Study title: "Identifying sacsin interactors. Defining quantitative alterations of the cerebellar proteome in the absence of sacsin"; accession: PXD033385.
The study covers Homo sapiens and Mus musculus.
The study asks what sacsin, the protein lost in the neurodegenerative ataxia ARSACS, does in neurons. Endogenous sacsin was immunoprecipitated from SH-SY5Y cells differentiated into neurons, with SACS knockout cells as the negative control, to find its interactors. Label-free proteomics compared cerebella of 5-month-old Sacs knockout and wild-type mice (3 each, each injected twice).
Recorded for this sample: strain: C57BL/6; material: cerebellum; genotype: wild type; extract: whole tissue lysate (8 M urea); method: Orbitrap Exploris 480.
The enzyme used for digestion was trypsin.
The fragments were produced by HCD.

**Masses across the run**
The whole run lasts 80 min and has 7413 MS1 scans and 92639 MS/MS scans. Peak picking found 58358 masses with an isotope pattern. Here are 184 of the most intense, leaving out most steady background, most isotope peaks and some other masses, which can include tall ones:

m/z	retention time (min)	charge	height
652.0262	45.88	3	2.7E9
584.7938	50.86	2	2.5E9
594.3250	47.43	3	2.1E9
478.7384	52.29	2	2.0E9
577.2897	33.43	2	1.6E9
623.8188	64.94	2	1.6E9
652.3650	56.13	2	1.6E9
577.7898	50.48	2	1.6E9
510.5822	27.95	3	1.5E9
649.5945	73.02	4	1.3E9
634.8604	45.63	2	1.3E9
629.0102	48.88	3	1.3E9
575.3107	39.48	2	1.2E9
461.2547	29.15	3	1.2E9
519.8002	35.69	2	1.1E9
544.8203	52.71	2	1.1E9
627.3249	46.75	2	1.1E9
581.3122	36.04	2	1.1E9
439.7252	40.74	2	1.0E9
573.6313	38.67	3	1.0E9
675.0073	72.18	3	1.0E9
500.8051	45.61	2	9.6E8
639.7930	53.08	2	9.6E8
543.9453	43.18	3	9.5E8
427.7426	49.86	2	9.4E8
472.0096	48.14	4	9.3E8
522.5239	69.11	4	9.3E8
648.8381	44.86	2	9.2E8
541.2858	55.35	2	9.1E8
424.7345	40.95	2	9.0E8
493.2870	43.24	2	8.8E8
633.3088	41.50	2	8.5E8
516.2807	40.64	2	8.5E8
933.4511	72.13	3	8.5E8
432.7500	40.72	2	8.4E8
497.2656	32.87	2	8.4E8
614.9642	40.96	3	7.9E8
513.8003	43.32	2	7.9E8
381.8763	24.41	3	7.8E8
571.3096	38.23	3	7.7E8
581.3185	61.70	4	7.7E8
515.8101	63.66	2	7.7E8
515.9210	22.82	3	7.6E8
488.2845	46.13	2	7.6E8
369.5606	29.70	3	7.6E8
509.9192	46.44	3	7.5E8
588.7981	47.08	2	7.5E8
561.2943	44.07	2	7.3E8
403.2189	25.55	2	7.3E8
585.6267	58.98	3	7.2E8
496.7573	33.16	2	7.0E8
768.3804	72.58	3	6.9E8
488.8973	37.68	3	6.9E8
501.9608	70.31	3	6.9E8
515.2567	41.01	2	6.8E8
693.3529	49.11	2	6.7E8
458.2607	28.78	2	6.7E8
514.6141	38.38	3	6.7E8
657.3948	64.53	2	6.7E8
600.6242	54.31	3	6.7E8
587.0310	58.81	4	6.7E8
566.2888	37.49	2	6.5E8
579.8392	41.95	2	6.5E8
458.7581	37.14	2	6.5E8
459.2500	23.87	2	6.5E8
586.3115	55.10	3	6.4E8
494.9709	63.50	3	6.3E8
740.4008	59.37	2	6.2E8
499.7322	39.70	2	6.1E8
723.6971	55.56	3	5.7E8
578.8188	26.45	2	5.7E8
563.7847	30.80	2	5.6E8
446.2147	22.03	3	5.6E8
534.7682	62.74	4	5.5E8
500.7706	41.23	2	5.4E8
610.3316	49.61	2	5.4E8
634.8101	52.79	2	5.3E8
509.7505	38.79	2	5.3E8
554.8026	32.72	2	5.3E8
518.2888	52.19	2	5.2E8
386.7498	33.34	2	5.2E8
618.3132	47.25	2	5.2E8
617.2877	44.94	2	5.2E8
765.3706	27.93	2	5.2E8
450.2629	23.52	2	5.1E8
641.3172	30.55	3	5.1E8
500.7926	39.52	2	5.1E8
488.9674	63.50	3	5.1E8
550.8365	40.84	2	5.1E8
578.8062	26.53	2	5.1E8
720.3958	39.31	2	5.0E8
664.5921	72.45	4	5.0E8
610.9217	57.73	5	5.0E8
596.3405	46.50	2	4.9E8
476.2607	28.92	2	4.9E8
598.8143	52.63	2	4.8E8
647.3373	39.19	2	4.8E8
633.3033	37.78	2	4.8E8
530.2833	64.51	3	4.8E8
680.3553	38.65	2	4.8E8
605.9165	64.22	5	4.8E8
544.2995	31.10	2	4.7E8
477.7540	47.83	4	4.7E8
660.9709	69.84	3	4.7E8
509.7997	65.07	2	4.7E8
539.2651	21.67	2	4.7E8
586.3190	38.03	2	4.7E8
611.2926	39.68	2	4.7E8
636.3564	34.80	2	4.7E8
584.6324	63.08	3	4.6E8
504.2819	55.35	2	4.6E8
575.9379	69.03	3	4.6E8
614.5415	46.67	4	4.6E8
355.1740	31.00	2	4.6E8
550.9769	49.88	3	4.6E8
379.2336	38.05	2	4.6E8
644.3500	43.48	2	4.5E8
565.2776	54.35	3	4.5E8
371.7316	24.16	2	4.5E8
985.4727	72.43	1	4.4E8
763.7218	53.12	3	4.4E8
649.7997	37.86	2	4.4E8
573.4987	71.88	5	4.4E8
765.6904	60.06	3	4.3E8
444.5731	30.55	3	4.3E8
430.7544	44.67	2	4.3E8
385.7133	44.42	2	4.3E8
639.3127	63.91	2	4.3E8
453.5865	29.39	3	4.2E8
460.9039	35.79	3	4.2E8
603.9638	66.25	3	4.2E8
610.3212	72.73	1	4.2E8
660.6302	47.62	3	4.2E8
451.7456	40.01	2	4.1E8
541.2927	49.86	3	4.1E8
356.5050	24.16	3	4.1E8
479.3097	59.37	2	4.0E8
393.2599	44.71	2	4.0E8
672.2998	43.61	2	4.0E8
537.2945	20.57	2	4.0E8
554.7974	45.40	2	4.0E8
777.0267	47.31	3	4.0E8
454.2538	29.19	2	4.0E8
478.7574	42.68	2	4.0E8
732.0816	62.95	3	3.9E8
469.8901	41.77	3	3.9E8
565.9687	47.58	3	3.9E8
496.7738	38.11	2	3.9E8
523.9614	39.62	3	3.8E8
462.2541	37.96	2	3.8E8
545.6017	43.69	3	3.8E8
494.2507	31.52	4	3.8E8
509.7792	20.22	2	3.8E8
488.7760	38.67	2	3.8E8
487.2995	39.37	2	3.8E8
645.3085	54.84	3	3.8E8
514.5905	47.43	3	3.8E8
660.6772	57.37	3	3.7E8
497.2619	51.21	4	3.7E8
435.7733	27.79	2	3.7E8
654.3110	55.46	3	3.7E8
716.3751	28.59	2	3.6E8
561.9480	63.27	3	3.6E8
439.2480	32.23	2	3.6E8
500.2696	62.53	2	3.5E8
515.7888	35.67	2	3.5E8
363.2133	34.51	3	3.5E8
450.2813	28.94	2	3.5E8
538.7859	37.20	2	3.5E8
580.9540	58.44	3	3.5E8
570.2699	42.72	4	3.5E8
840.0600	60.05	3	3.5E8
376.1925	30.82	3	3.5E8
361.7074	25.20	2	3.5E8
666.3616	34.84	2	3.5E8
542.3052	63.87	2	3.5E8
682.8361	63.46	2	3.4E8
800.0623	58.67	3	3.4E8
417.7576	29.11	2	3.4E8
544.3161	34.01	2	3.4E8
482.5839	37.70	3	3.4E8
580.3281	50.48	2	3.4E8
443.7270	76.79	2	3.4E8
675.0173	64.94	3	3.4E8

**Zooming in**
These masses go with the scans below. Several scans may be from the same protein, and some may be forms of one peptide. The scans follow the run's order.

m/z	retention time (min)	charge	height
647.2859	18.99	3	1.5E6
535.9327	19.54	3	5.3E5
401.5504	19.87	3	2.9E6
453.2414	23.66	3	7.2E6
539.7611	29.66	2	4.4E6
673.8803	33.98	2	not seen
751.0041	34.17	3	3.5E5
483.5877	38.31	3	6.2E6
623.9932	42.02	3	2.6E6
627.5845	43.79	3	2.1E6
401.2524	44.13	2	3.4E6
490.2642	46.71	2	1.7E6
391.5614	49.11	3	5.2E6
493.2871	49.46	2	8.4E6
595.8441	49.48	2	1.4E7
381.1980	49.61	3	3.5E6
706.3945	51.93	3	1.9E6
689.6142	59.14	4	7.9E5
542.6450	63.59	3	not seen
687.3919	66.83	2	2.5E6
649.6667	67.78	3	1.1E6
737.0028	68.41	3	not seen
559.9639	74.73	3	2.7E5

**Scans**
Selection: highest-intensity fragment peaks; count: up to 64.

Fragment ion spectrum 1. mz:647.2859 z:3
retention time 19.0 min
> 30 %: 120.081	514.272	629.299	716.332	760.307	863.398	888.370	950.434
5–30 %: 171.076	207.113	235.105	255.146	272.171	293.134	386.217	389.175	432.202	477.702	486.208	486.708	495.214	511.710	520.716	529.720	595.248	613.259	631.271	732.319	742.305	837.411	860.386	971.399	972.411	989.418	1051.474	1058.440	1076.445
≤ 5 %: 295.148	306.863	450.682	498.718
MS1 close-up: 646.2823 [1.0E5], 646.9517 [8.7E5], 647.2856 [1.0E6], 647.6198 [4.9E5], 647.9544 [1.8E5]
Fragment annotation: -
Candidate peptides: unknown

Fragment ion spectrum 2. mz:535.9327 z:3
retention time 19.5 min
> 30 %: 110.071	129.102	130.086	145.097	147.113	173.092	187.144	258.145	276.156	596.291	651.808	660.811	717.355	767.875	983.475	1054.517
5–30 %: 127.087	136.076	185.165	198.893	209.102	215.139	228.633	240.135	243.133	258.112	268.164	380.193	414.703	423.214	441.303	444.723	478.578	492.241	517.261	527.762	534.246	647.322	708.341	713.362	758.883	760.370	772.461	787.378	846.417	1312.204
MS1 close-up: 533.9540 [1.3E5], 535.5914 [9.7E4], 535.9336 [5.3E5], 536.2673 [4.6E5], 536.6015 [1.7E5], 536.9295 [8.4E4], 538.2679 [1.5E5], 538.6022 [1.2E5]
Fragment annotation: {"147.113": "y1 +K", "276.156": "y2 +E", "534.246": "y4 +EE", "647.322": "y5 +L", "846.417": "y7 +QA", "983.475": "y8 +H", "492.241": "y8 2+", "1054.517": "y9 +A", "527.762": "y9 2+", "596.291": "y10 2+ +H", "660.811": "y11 2+ +E", "717.355": "y12 2+ +L", "767.875": "y13 2+ +T", "173.092": "b2 +AT", "760.370": "b7", "444.723": "b8 2+ +Q", "129.102": "y1-H2O", "130.086": "y1-NH3", "258.145": "y2-H2O", "414.703": "y7-H2O 2+", "651.808": "y11-H2O 2+", "708.341": "y12-H2O 2+", "758.883": "y13-H2O 2+", "268.164": "b3-H2O", "145.097": "a2", "187.144": "TL-CO internal", "209.102": "HA internal", "215.139": "TL internal", "243.133": "LE internal", "380.193": "LEH internal", "110.071": "Imm-H"}
Candidate peptides:
- ATLEHAHQALEEEK (99%)
Source protein: Guanylate cyclase soluble subunit alpha-1 (Gucy1a1, Q9ERL9)

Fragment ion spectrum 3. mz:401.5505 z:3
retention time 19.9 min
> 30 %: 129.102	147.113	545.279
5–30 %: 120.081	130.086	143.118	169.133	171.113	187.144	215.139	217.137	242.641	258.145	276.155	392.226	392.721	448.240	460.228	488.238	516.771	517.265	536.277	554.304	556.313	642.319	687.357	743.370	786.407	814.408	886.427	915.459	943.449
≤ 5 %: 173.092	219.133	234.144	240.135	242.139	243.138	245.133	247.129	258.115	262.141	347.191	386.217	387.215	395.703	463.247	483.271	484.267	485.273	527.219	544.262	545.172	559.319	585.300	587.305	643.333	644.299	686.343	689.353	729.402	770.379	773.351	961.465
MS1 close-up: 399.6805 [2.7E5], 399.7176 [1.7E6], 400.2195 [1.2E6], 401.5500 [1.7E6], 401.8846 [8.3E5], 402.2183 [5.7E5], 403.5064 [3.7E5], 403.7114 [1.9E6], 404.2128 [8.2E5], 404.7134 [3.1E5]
Fragment annotation: {"147.113": "y1 +K", "276.155": "y2 +E", "347.191": "y3 +A", "448.240": "y4 +T", "395.703": "y7 2+ +RAD", "460.228": "y8 2+ +E", "516.771": "y9 2+ +L", "545.279": "y10 2+ +G", "171.113": "b2 +LG", "129.102": "y1-H2O", "130.086": "y1-NH3", "258.145": "y2-H2O", "536.277": "y10-H2O 2+", "143.118": "a2", "173.092": "TA internal"}
Candidate peptides:
- LGLERADTAEK (99%)
Source protein: Secernin-3 (Scrn3, Q3TMH2)

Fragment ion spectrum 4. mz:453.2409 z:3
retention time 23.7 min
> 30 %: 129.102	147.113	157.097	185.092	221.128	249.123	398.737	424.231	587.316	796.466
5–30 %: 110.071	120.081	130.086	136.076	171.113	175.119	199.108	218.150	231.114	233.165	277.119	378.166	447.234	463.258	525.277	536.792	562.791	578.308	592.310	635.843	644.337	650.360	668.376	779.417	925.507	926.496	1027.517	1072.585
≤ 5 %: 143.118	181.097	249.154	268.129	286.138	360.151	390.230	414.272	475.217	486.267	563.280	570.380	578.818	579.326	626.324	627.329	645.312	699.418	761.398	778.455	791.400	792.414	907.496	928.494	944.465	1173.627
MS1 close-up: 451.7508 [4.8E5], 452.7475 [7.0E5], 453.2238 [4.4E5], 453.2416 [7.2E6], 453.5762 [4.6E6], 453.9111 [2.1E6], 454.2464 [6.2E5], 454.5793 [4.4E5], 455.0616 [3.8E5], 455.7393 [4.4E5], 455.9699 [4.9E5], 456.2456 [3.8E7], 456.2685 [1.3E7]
Fragment annotation: {"147.113": "y1 +K", "218.150": "y2 +A", "414.272": "y4 +PV", "699.418": "y6 +ER", "796.466": "y7 +P", "398.737": "y7 2+", "925.507": "y8 +E", "463.258": "y8 2+", "1072.585": "y9 +F", "536.792": "y9 2+", "1173.627": "y10 +T", "587.316": "y10 2+", "635.843": "y11 2+ +P", "424.231": "y11 3+", "185.092": "b2 +SP", "286.138": "b3 +T", "129.102": "y1-H2O", "130.086": "y1-NH3", "778.455": "y7-H2O", "390.230": "y7-NH3 2+", "907.496": "y8-H2O", "578.308": "y10-H2O 2+", "627.329": "y11-NH3 2+", "268.129": "b3-H2O", "157.097": "a2", "447.234": "p-H2O 3+", "143.118": "VA-CO internal", "171.113": "VA internal", "181.097": "PT-H2O internal", "199.108": "PT internal", "221.128": "TF-CO internal", "231.114": "TF-H2O internal", "249.123": "TF internal", "277.119": "FE internal", "378.166": "TFE internal", "475.217": "PTFE internal", "579.326": "PERPV internal", "650.360": "PERPVA internal", "120.081": "Imm-F"}
Candidate peptides:
- SPTFEPERPVAK (99%)
Source protein: Secernin-3 (Scrn3, Q3TMH2)

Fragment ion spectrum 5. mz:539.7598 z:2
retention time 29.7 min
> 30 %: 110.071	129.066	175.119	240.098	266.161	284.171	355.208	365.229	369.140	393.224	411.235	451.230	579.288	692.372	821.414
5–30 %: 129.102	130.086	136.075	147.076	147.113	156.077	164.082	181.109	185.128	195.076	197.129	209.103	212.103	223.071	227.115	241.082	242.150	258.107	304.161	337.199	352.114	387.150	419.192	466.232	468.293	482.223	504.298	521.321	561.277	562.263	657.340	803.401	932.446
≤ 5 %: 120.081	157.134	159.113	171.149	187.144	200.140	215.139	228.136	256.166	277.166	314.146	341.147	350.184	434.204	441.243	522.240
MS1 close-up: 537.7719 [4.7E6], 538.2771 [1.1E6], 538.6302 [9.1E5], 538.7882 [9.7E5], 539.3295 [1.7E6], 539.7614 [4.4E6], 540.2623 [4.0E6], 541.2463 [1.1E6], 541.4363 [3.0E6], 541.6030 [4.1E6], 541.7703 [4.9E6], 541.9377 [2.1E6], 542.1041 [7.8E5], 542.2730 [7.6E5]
Fragment annotation: {"175.119": "y1 +R", "304.161": "y2 +E", "451.230": "y3 +F", "579.288": "y4 +Q", "692.372": "y5 +L", "821.414": "y6 +E", "258.107": "b2 +EQ", "387.150": "b3 +E", "434.204": "y3-NH3", "561.277": "y4-H2O", "562.263": "y4-NH3", "803.401": "y6-H2O", "932.446": "y7-NH3", "466.232": "y7-H2O 2+", "240.098": "b2-H2O", "241.082": "b2-NH3", "369.140": "b3-H2O", "482.223": "b4-H2O", "120.081": "Imm-F"}
Candidate peptides:
- EQELQFER (99%)
Source protein: Catenin delta-2 (Ctnnd2, O35927)

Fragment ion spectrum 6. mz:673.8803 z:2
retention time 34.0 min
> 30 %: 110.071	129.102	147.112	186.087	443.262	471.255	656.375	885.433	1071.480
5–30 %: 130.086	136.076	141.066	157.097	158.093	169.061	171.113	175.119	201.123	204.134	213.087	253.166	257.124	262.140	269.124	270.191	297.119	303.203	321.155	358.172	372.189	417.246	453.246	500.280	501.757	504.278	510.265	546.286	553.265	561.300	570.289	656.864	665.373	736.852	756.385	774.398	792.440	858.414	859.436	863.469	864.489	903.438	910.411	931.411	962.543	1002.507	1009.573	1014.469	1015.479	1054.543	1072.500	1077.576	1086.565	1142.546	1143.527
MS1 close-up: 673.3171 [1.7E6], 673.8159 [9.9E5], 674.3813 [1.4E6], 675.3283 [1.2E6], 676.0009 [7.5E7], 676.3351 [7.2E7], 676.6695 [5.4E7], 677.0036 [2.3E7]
Fragment annotation: {"175.119": "y1 +R", "792.440": "y7", "863.469": "y8 +A", "962.543": "y9 +V", "1077.576": "y10 +D", "270.191": "b2 +LR", "1009.573": "b10", "158.093": "y1-NH3", "321.155": "y2-NH3", "253.166": "b2-NH3", "665.373": "p-NH3 2+", "136.076": "Imm-Y"}
Candidate peptides:
- LRDVAAVNGLYR (99%)
Source protein: ER membrane protein complex subunit 10 (Emc10, Q3TAS6)

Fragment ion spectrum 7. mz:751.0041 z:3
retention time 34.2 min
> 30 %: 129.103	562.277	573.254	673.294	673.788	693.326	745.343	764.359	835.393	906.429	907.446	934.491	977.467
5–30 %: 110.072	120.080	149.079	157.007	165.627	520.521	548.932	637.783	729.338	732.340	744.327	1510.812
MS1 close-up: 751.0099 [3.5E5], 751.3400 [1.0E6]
Fragment annotation: {"562.277": "y6", "693.326": "y7 +M", "764.359": "y8 +A", "835.393": "y9 +A", "906.429": "y10 +A", "977.467": "y11 +A", "573.254": "b9 2+", "637.783": "b10 2+ +E", "673.294": "b11 2+ +A", "744.327": "b13 2+ +AA", "129.103": "y1-H2O", "673.788": "y14-H2O 2+", "745.343": "p-NH3 3+"}
Candidate peptides:
- [+42.0106]-SDQKKEEEEEAAAAMATEGGK (90%)
Source protein: Transcription factor Sp4 (Sp4, Q62445)

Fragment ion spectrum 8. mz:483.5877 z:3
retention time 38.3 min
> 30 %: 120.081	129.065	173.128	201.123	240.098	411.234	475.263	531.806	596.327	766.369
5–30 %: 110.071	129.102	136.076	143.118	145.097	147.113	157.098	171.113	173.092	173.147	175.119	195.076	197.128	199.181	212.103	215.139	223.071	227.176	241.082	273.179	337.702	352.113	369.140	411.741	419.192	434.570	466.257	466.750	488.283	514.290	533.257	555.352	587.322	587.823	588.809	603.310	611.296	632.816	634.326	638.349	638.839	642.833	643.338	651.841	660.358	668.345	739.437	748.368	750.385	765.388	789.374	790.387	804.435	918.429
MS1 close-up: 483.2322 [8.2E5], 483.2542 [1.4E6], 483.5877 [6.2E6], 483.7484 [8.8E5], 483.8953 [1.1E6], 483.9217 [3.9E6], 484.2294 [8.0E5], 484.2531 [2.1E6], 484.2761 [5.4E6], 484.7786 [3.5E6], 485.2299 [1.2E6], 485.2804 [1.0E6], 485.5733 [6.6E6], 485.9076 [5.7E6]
Fragment annotation: {"175.119": "y1 +R", "273.179": "y4 2+ +RLT", "337.702": "y5 2+ +E", "411.234": "y6 2+ +F", "475.263": "y7 2+ +Q", "531.806": "y8 2+ +L", "596.327": "y9 2+ +E", "660.358": "y10 2+ +Q", "804.435": "y6-NH3", "466.257": "y7-H2O 2+", "466.750": "y7-NH3 2+", "587.322": "y9-H2O 2+", "651.841": "y10-NH3 2+", "240.098": "b2-H2O", "241.082": "b2-NH3", "369.140": "b3-H2O", "197.128": "LT-H2O internal", "215.139": "LT internal", "120.081": "Imm-F", "587.823": "y9-H2O 2+ isotope"}
Candidate peptides:
- EQELQFERLTR (99%)
Source protein: Catenin delta-2 (Ctnnd2, O35927)

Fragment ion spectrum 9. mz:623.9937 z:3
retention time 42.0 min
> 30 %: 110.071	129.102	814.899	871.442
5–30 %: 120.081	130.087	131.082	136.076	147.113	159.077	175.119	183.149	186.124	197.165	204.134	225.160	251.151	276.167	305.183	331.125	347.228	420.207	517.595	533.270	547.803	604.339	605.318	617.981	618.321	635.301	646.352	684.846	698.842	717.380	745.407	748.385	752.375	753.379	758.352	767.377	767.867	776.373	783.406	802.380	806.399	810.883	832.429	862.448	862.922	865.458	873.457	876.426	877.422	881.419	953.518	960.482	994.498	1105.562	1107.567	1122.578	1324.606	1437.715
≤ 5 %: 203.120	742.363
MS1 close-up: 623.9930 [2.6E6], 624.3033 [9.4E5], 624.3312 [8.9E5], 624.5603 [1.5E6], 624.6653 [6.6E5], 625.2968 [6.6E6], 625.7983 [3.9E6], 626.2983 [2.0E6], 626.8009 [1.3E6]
Fragment annotation: {"147.113": "y1 +K", "204.134": "y2 +G", "305.183": "y3 +T", "420.207": "y4 +D", "635.301": "y6 +SQ", "748.385": "y7 +I", "877.422": "y8 +E", "758.352": "y13 2+", "814.899": "y14 2+ +I", "871.442": "y15 2+ +L", "783.406": "b13 2+", "129.102": "y1-H2O", "130.087": "y1-NH3", "186.124": "y2-H2O", "862.922": "y15-NH3 2+", "225.160": "b2-NH3", "1105.562": "b9-NH3", "717.380": "b12-NH3 2+", "618.321": "p-NH3 3+", "131.082": "TG-CO internal", "159.077": "TG internal", "331.125": "SQD internal", "120.081": "Imm-F", "136.076": "Imm-Y"}
Candidate peptides:
- KLIGRYFDEISQDTGK (99%)
Source protein: Eukaryotic peptide chain release factor subunit 1 (Etf1, Q8BWY3)

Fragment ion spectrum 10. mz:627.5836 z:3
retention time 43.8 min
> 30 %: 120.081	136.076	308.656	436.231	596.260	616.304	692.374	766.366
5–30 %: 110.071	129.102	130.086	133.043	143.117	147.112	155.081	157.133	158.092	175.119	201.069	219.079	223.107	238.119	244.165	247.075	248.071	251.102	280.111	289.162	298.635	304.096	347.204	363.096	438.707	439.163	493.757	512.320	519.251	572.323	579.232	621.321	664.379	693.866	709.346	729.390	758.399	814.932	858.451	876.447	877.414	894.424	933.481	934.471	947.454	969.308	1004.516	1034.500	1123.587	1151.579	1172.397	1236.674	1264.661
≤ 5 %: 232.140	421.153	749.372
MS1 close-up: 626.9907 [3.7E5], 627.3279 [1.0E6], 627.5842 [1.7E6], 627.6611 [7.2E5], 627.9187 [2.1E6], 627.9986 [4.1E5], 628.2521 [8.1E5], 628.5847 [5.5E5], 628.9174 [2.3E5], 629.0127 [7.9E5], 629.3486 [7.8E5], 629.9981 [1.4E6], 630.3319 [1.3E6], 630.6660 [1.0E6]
Fragment annotation: {"175.119": "y1 +R", "232.140": "y2 +G", "289.162": "y3 +G", "436.231": "y4 +F", "596.260": "y5 +C[+57.0215]", "298.635": "y5 2+", "709.346": "y6 +I", "766.366": "y7 +G", "894.424": "y8 +Q", "247.075": "b2 +MD", "304.096": "b3 +G", "1172.397": "b11", "158.092": "y1-NH3", "579.232": "y5-NH3", "969.308": "b9-H2O", "219.079": "a2", "223.107": "YS-CO internal", "248.071": "SC[+57.0215] internal", "251.102": "YS internal", "363.096": "SC[+57.0215]D internal", "120.081": "Imm-F", "133.043": "Imm-C(cam)", "136.076": "Imm-Y"}
Candidate peptides:
- MDGYSC[+57.0215]DGTQGIC[+57.0215]FGGR (99%)
Source protein: Disintegrin and metalloproteinase domain-containing protein 22 (Adam22, Q9R1V6)
Likely interfering peptide: RTYVTAPGTGFLPGDTAR (3+), giving y3 347.204, y5 519.251, y6 616.304, b6 692.374, y7 729.390, y9 933.481, b10 1004.516, b11 1151.579, b12 1264.661

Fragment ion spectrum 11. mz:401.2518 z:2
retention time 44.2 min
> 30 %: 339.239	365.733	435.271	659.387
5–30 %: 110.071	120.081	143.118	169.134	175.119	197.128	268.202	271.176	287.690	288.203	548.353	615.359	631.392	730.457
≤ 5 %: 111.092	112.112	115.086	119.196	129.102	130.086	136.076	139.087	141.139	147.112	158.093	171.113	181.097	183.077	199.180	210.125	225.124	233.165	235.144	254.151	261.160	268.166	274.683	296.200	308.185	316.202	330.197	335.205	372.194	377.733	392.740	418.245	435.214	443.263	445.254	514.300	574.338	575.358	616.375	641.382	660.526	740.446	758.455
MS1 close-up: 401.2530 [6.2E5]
Fragment annotation: {"175.119": "y1 +R", "288.203": "y2 +L", "435.271": "y3 +F", "631.392": "y5 +PV", "316.202": "y5 2+", "171.113": "b2 +VA", "268.166": "b3 +P", "514.300": "b5 +VF", "158.093": "y1-NH3", "271.176": "y2-NH3", "418.245": "y3-NH3", "143.118": "a2", "392.740": "p-NH3 2+", "120.081": "Imm-F"}
Candidate peptides:
- VAPVFLR (60%)
Source protein: Sytl3 protein (Sytl3, A7MCT9), if the peptide is right

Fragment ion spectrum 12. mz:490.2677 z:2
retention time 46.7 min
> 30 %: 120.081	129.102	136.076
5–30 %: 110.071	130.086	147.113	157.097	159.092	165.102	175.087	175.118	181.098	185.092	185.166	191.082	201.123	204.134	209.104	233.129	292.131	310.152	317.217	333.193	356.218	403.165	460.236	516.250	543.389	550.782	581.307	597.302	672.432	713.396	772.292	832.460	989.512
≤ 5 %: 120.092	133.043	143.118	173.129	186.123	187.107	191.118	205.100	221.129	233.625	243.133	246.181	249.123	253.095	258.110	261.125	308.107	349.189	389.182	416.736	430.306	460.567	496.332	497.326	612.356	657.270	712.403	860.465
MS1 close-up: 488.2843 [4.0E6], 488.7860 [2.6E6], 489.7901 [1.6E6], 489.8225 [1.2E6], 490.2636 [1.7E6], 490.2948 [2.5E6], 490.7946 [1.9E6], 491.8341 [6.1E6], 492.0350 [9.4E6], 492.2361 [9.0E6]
Fragment annotation: {"147.113": "y1 +K", "204.134": "y2 +G", "317.217": "y3 +I", "430.306": "y4 +L", "543.389": "y5 +L", "672.432": "y6 +E", "832.460": "y7 +C[+57.0215]", "416.736": "y7 2+", "308.107": "b2 +FC[+57.0215]", "129.102": "y1-H2O", "130.086": "y1-NH3", "186.123": "y2-H2O", "187.107": "y2-NH3", "356.218": "ELL internal", "403.165": "C[+57.0215]EL internal", "516.250": "C[+57.0215]ELL internal", "120.081": "Imm-F", "133.043": "Imm-C(cam)"}
Candidate peptides:
- FC[+57.0215]ELLIGK (99%)
Source protein: Ankyrin repeat domain-containing protein 17 (Ankrd17, Q99NH0)

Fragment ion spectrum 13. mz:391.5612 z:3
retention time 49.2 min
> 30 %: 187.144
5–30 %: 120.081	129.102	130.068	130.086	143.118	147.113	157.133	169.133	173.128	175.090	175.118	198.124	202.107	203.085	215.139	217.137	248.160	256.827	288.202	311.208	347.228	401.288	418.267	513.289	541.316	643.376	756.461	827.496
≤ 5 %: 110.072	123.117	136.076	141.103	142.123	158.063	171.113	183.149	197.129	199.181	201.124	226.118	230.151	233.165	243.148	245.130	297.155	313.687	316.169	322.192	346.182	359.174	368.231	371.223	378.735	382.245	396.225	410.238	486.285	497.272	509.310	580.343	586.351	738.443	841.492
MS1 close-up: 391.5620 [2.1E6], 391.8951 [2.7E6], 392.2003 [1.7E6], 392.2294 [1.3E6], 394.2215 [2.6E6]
Fragment annotation: {"147.113": "y1 +K", "248.160": "y2 +T", "347.228": "y3 +V", "418.267": "y4 +A", "586.351": "y6 +S[-18.0106]V", "643.376": "y7 +G", "322.192": "y7 2+", "756.461": "y8 +L", "378.735": "y8 2+", "827.496": "y9 +A", "215.139": "b2 +TL", "346.182": "b3 +M", "129.102": "y1-H2O", "130.086": "y1-NH3", "230.151": "y2-H2O", "201.124": "y4-NH3 2+", "197.129": "b2-H2O", "187.144": "a2", "143.118": "LG-CO internal", "171.113": "LG internal", "175.090": "MA-CO internal", "203.085": "MA internal", "217.137": "LM-CO internal", "226.118": "GS[-18.0106]V internal", "245.130": "LM internal", "297.155": "GS[-18.0106]VA internal", "316.169": "LMA internal"}
Candidate peptides:
- TLMALGS[-18.0106]VAVTK (85%)
Source protein: Transgelin-3 (Tagln3, Q9R1Q8)

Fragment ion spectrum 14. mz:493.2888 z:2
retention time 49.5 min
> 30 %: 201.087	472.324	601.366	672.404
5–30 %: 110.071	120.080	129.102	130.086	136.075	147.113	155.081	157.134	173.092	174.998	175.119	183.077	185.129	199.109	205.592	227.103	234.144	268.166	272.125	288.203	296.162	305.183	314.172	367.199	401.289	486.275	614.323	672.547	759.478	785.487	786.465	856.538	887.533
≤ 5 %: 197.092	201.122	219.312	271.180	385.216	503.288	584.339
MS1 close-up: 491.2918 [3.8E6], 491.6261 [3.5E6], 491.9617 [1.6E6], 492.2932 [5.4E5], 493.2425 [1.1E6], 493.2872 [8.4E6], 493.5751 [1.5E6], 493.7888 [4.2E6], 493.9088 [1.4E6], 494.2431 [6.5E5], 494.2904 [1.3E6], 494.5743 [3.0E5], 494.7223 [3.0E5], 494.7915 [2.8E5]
Fragment annotation: {"175.119": "y1 +R", "288.203": "y2 +L", "401.289": "y3 +L", "472.324": "y4 +A", "601.366": "y5 +E", "672.404": "y6 +A", "785.487": "y7 +I", "201.087": "b2 +EA", "314.172": "b3 +I", "271.180": "y2-NH3", "584.339": "y5-NH3", "183.077": "b2-H2O", "296.162": "b3-H2O", "367.199": "b4-H2O", "173.092": "a2", "157.134": "AI-CO internal", "185.129": "AI internal", "272.125": "AEA internal"}
Candidate peptides:
- EAIAEALLR (99%)
Source protein: A-kinase anchor protein SPHKAP (Sphkap, Q6NSW3)

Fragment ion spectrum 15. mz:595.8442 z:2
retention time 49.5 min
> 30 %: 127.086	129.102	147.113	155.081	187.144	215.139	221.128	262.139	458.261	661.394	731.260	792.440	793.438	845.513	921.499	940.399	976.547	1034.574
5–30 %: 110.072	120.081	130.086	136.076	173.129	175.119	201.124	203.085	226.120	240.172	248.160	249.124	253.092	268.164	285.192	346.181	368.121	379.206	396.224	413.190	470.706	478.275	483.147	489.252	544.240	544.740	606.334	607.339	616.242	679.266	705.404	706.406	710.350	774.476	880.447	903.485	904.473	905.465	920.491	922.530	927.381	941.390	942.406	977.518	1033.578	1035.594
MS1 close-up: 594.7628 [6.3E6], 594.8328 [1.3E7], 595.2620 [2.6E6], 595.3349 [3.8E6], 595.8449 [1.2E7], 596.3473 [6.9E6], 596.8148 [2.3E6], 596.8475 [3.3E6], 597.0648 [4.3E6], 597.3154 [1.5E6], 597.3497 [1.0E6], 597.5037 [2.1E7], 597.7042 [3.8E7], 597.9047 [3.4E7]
Against scan 13, this peptide measures about 18.01 Da heavier. Shared peaks include that scan's b2, b3, y1 and y2. Shifted by that mass: scan 13's y7 to 661.394, y8 to 774.476, y9 to 845.513.
Fragment annotation: {"147.113": "y1 +K", "248.160": "y2 +T", "661.394": "y7", "774.476": "y8 +L", "845.513": "y9 +A", "976.547": "y10 +M", "215.139": "b2 +TL", "346.181": "b3 +M", "129.102": "y1-H2O", "130.086": "y1-NH3", "187.144": "a2"}
Candidate peptides:
- TLMALGSVAVTK (99%)
Source protein: Transgelin-3 (Tagln3, Q9R1Q8)
Likely interfering peptide: GPLQSVQVFGR (2+), giving b2 155.081, y1 175.119, b3 268.164, b4 396.224, y4 478.275, y5 606.334, y6 705.404, y7 792.440, y8 920.491, y9 1033.578

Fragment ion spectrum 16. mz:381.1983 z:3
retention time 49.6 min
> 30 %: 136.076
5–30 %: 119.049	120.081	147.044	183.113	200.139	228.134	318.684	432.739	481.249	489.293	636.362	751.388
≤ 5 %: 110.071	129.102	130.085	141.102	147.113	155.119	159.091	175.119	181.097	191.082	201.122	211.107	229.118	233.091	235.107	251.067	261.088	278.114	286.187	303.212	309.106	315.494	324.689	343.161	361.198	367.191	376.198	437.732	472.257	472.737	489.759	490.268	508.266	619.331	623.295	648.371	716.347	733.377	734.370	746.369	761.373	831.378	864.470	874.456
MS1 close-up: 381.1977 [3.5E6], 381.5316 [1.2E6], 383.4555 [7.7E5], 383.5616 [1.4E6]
Fragment annotation: {"147.113": "y1 +K", "303.212": "y2 +R", "489.293": "y3 +W", "636.362": "y4 +F", "318.684": "y4 2+", "751.388": "y5 +D", "376.198": "y5 2+", "864.470": "y6 +L", "432.739": "y6 2+", "489.759": "y7 2+ +N", "278.114": "b2 +YN", "129.102": "y1-H2O", "130.085": "y1-NH3", "286.187": "y2-NH3", "619.331": "y4-NH3", "733.377": "y5-H2O", "367.191": "y5-H2O 2+", "481.249": "y7-NH3 2+", "261.088": "b2-NH3", "200.139": "NL-CO internal", "201.122": "LD-CO internal", "228.134": "NL internal", "229.118": "LD internal", "343.161": "NLD internal", "120.081": "Imm-F", "136.076": "Imm-Y", "159.091": "Imm-W"}
Candidate peptides:
- YNLDFWRK (99%)
Source protein: GDP-L-fucose synthase (Gfus, P23591)

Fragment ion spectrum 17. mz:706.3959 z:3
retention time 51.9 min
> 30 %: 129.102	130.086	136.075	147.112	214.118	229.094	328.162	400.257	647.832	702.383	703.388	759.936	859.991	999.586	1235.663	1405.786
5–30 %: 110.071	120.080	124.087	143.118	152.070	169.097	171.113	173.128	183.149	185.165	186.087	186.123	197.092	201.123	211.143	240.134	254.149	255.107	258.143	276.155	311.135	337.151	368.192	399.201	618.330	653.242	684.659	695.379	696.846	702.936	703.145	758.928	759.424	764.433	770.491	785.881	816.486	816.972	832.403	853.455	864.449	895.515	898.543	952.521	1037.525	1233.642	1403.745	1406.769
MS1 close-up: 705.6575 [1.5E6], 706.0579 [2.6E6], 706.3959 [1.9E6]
Fragment annotation: -
Candidate peptides: unassigned

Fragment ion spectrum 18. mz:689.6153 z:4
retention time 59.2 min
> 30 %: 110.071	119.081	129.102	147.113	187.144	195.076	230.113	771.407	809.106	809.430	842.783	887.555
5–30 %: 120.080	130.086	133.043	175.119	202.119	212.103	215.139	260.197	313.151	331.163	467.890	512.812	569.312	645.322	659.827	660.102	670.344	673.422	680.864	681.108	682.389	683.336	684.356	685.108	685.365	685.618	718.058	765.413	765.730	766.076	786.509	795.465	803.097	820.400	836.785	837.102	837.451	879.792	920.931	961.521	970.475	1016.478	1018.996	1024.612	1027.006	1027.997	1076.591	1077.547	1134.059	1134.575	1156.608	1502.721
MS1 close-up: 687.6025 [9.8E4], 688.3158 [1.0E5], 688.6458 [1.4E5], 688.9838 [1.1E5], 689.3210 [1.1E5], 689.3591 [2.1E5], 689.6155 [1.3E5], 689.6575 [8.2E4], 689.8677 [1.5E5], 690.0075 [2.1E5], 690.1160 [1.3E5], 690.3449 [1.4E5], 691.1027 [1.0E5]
Fragment annotation: {"147.113": "y1 +K", "260.197": "y2 +L", "187.144": "y3 2+ +I", "673.422": "y6 +SNV", "786.509": "y7 +L", "887.555": "y8 +T", "1024.612": "y9 +H", "512.812": "y9 2+", "1076.591": "y19 2+", "718.058": "y19 3+", "1156.608": "y20 2+ +C[+57.0215]", "771.407": "y20 3+", "809.106": "y21 3+ +L", "842.783": "y22 3+ +T", "230.113": "b2 +TQ", "331.163": "b3 +T", "129.102": "y1-H2O", "130.086": "y1-NH3", "795.465": "y14-H2O 2+", "212.103": "b2-H2O", "313.151": "b3-H2O", "202.119": "a2", "685.108": "p-H2O 4+", "685.365": "p-NH3 4+", "215.139": "TL internal", "110.071": "Imm-H", "133.043": "Imm-C(cam)", "685.618": "p-NH3 4+ isotope"}
Candidate peptides:
- TQTLC[+57.0215]TESVQRNELAHTLSNVILK (90%)
Source protein: A-kinase anchor protein SPHKAP (Sphkap, Q6NSW3)

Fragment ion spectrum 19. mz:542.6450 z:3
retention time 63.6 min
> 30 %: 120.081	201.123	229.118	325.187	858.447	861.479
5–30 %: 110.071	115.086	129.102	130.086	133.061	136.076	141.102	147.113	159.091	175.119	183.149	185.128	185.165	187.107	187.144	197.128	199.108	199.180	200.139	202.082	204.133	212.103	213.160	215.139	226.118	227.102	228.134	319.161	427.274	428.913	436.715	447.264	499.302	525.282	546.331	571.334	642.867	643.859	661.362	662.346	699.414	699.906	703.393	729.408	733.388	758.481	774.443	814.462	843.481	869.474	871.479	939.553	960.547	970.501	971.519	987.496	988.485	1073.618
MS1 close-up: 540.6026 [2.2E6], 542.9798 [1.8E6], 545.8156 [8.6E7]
Fragment annotation: {"147.113": "y1 +K", "447.264": "y4 +SGR", "546.331": "y5 +V", "661.362": "y6 +D", "774.443": "y7 +L", "861.479": "y8 +S", "960.547": "y9 +V", "642.867": "y12 2+ +PNL", "428.913": "y12 3+", "699.414": "y13 2+ +L", "229.118": "b2 +DI", "129.102": "y1-H2O", "130.086": "y1-NH3", "201.123": "a2", "325.187": "LPN internal"}
Candidate peptides:
- DILPNLVSLDVSGRK (99%)
Source protein: Protein zyg-11 homolog B (Zyg11b, Q3UFS0)

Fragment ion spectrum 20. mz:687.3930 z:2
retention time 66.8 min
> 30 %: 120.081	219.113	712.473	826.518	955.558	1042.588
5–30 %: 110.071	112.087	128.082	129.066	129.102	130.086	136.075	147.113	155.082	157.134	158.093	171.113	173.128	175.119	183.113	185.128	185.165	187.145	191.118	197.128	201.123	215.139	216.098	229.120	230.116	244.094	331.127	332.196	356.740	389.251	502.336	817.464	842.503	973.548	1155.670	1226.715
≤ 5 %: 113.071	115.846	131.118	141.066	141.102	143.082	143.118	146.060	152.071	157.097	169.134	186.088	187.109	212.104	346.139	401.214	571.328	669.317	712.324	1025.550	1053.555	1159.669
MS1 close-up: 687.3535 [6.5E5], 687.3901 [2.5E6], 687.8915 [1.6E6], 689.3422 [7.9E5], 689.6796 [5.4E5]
Fragment annotation: {"175.119": "y1 +R", "389.251": "y3 +TL", "502.336": "y4 +I", "712.473": "y6 +PL", "356.740": "y6 2+", "826.518": "y7 +N", "955.558": "y8 +E", "1042.588": "y9 +S", "1155.670": "y10 +I", "1226.715": "y11 +A", "219.113": "b2 +FA", "332.196": "b3 +I", "158.093": "y1-NH3", "401.214": "b4-H2O", "191.118": "a2", "157.134": "AI-CO internal", "173.128": "IS-CO internal", "183.113": "IS-H2O internal", "185.128": "AI internal", "187.145": "IT-CO internal", "197.128": "IT-H2O internal", "201.123": "IS internal", "212.104": "NP internal", "215.139": "IT internal", "216.098": "EN-CO internal", "244.094": "EN internal", "331.127": "SEN internal", "112.087": "Imm-R-NH3", "120.081": "Imm-F"}
Candidate peptides:
- FAISENPLITLR (99%)
Source protein: Disintegrin and metalloproteinase domain-containing protein 22 (Adam22, Q9R1V6)

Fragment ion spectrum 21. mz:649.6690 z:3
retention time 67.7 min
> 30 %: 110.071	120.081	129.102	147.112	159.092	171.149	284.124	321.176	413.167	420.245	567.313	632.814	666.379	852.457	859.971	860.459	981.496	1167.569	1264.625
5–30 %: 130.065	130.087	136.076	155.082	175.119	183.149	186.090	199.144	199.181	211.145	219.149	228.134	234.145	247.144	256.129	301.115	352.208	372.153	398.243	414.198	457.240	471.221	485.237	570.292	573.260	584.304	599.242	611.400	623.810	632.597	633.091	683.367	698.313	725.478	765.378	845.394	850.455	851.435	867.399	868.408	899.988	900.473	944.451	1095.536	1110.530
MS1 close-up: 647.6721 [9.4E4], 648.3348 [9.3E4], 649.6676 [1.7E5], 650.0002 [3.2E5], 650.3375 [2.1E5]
Fragment annotation: {"147.112": "y1 +K", "234.145": "y2 +S", "321.176": "y3 +S", "420.245": "y4 +V", "567.313": "y5 +F", "666.379": "y6 +V", "852.457": "y7 +W", "981.496": "y8 +E", "1110.530": "y9 +E", "1167.569": "y10 +G", "1264.625": "y11 +P", "632.814": "y11 2+", "199.144": "b2 +VV", "570.292": "b7", "683.367": "b8 +L", "1095.536": "b12", "129.102": "y1-H2O", "130.087": "y1-NH3", "623.810": "y11-H2O 2+", "171.149": "a2", "155.082": "PG internal", "183.149": "LP-CO internal", "211.145": "LP internal", "219.149": "VF-CO internal", "247.144": "VF internal", "284.124": "PGE internal", "301.115": "DGAG internal", "413.167": "PGEE internal", "599.242": "PGEEW internal", "698.313": "PGEEWV internal", "120.081": "Imm-F", "159.092": "Imm-W"}
Candidate peptides:
- VVADGAGLPGEEWVFVSSK (99%)
Source protein: GDP-L-fucose synthase (Gfus, P23591)

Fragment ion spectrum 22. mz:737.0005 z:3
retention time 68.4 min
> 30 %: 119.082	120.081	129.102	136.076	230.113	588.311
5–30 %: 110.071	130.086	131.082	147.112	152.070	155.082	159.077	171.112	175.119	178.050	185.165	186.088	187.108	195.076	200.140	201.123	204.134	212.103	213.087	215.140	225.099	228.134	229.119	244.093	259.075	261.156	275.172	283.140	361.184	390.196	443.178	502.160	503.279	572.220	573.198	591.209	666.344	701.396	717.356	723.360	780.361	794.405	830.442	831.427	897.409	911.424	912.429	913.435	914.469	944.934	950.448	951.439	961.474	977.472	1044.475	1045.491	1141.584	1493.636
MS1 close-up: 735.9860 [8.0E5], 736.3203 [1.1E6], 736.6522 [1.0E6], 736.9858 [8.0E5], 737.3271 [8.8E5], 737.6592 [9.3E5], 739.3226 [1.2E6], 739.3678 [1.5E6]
Fragment annotation: {"147.112": "y1 +K", "204.134": "y2 +G", "261.156": "y3 +G", "131.082": "y3 2+", "390.196": "y4 +E", "977.472": "y11", "1493.636": "y15", "230.113": "b4 2+", "129.102": "y1-H2O", "130.086": "y1-NH3", "187.108": "y2-NH3"}
Candidate peptides:
- SDQKKEEEEEAAAAMATEGGK (90%)
Source protein: Transcription factor Sp4 (Sp4, Q62445)

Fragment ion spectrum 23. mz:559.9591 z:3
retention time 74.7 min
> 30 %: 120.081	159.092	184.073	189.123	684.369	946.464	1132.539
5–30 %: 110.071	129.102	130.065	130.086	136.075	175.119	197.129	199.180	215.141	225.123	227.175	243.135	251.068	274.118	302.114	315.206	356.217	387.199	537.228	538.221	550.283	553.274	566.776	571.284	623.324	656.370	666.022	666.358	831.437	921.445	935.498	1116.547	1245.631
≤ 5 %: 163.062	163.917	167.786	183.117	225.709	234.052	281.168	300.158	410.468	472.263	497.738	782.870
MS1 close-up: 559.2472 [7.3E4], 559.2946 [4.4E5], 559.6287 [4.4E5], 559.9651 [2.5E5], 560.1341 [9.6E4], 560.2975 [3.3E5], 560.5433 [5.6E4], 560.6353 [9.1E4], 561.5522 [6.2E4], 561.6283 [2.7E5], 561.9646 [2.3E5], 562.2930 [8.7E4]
Fragment annotation: {"189.123": "y2 +LG", "387.199": "b3 +ERT", "571.284": "b5 +PS", "684.369": "b6 +L", "831.437": "b7 +F", "946.464": "b8 +D", "1132.539": "b9 +W", "566.776": "b9 2+", "1245.631": "b10 +L", "623.324": "b10 2+", "300.158": "y3-H2O", "553.274": "b5-H2O", "666.358": "b6-H2O", "656.370": "a6", "199.180": "LL-CO internal", "215.141": "LE-CO internal", "225.123": "LE-H2O internal", "227.175": "LL internal", "243.135": "LE internal", "274.118": "DW-CO internal", "302.114": "DW internal", "356.217": "LLE internal", "120.081": "Imm-F", "159.092": "Imm-W"}
Candidate peptides:
- ERTPSLFDWLLELG isolated at M+2 (90%)
Source protein: A-kinase anchor protein SPHKAP (Sphkap, Q6NSW3)

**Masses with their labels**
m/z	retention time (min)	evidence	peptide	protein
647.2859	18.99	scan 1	unassigned	-
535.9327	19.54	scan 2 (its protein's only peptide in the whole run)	ATLEHAHQALEEEK	Gucy1a1 (rests on one peptide)
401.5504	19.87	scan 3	LGLERADTAEK	Scrn3
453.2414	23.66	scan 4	SPTFEPERPVAK	Scrn3
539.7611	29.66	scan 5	EQELQFER	Ctnnd2
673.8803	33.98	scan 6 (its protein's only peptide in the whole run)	LRDVAAVNGLYR	Emc10 (rests on one peptide)
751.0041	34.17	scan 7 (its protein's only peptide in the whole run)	[+42.0106]-SDQKKEEEEEAAAAMATEGGK	Sp4 (rests on one peptide)
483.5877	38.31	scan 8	EQELQFERLTR	Ctnnd2
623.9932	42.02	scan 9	KLIGRYFDEISQDTGK	Etf1
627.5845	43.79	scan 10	MDGYSC[+57.0215]DGTQGIC[+57.0215]FGGR	Adam22
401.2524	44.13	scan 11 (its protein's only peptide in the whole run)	VAPVFLR (uncertain)	Sytl3, if the peptide is right (rests on one peptide)
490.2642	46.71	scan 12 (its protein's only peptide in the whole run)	FC[+57.0215]ELLIGK	Ankrd17 (rests on one peptide)
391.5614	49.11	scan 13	TLMALGS[-18.0106]VAVTK	Tagln3
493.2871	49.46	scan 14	EAIAEALLR	Sphkap
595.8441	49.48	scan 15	TLMALGSVAVTK	Tagln3
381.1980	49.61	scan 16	YNLDFWRK	Gfus
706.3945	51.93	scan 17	unassigned	-
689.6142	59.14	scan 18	TQTLC[+57.0215]TESVQRNELAHTLSNVILK	Sphkap
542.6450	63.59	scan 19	DILPNLVSLDVSGRK	Zyg11b
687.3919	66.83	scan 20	FAISENPLITLR	Adam22
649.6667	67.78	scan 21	VVADGAGLPGEEWVFVSSK	Gfus
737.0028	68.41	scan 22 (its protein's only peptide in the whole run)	SDQKKEEEEEAAAAMATEGGK	Sp4 (rests on one peptide)
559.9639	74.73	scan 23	ERTPSLFDWLLELG isolated at M+2	Sphkap

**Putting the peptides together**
- Scans 3 and 4: 2 peptides of Secernin-3 (Scrn3, Q3TMH2). These scans cover residues 115-125 and 324-335 of its 418 residues.
- Scans 5 and 8: 2 peptides of Catenin delta-2 (Ctnnd2, O35927). These scans cover residues 57-67 of its 1247 residues.
- Scans 10 and 20: 2 peptides of Disintegrin and metalloproteinase domain-containing protein 22 (Adam22, Q9R1V6). These scans cover residues 297-308 and 528-544 of its 904 residues.
- Scans 14, 18 and 23: 3 peptides of A-kinase anchor protein SPHKAP (Sphkap, Q6NSW3). These scans cover residues 613-621, 654-677 and 1674-1687 of its 1687 residues.
- Scans 16 and 21: 2 peptides of GDP-L-fucose synthase (Gfus, P23591). These scans cover residues 26-44 and 82-89 of its 321 residues.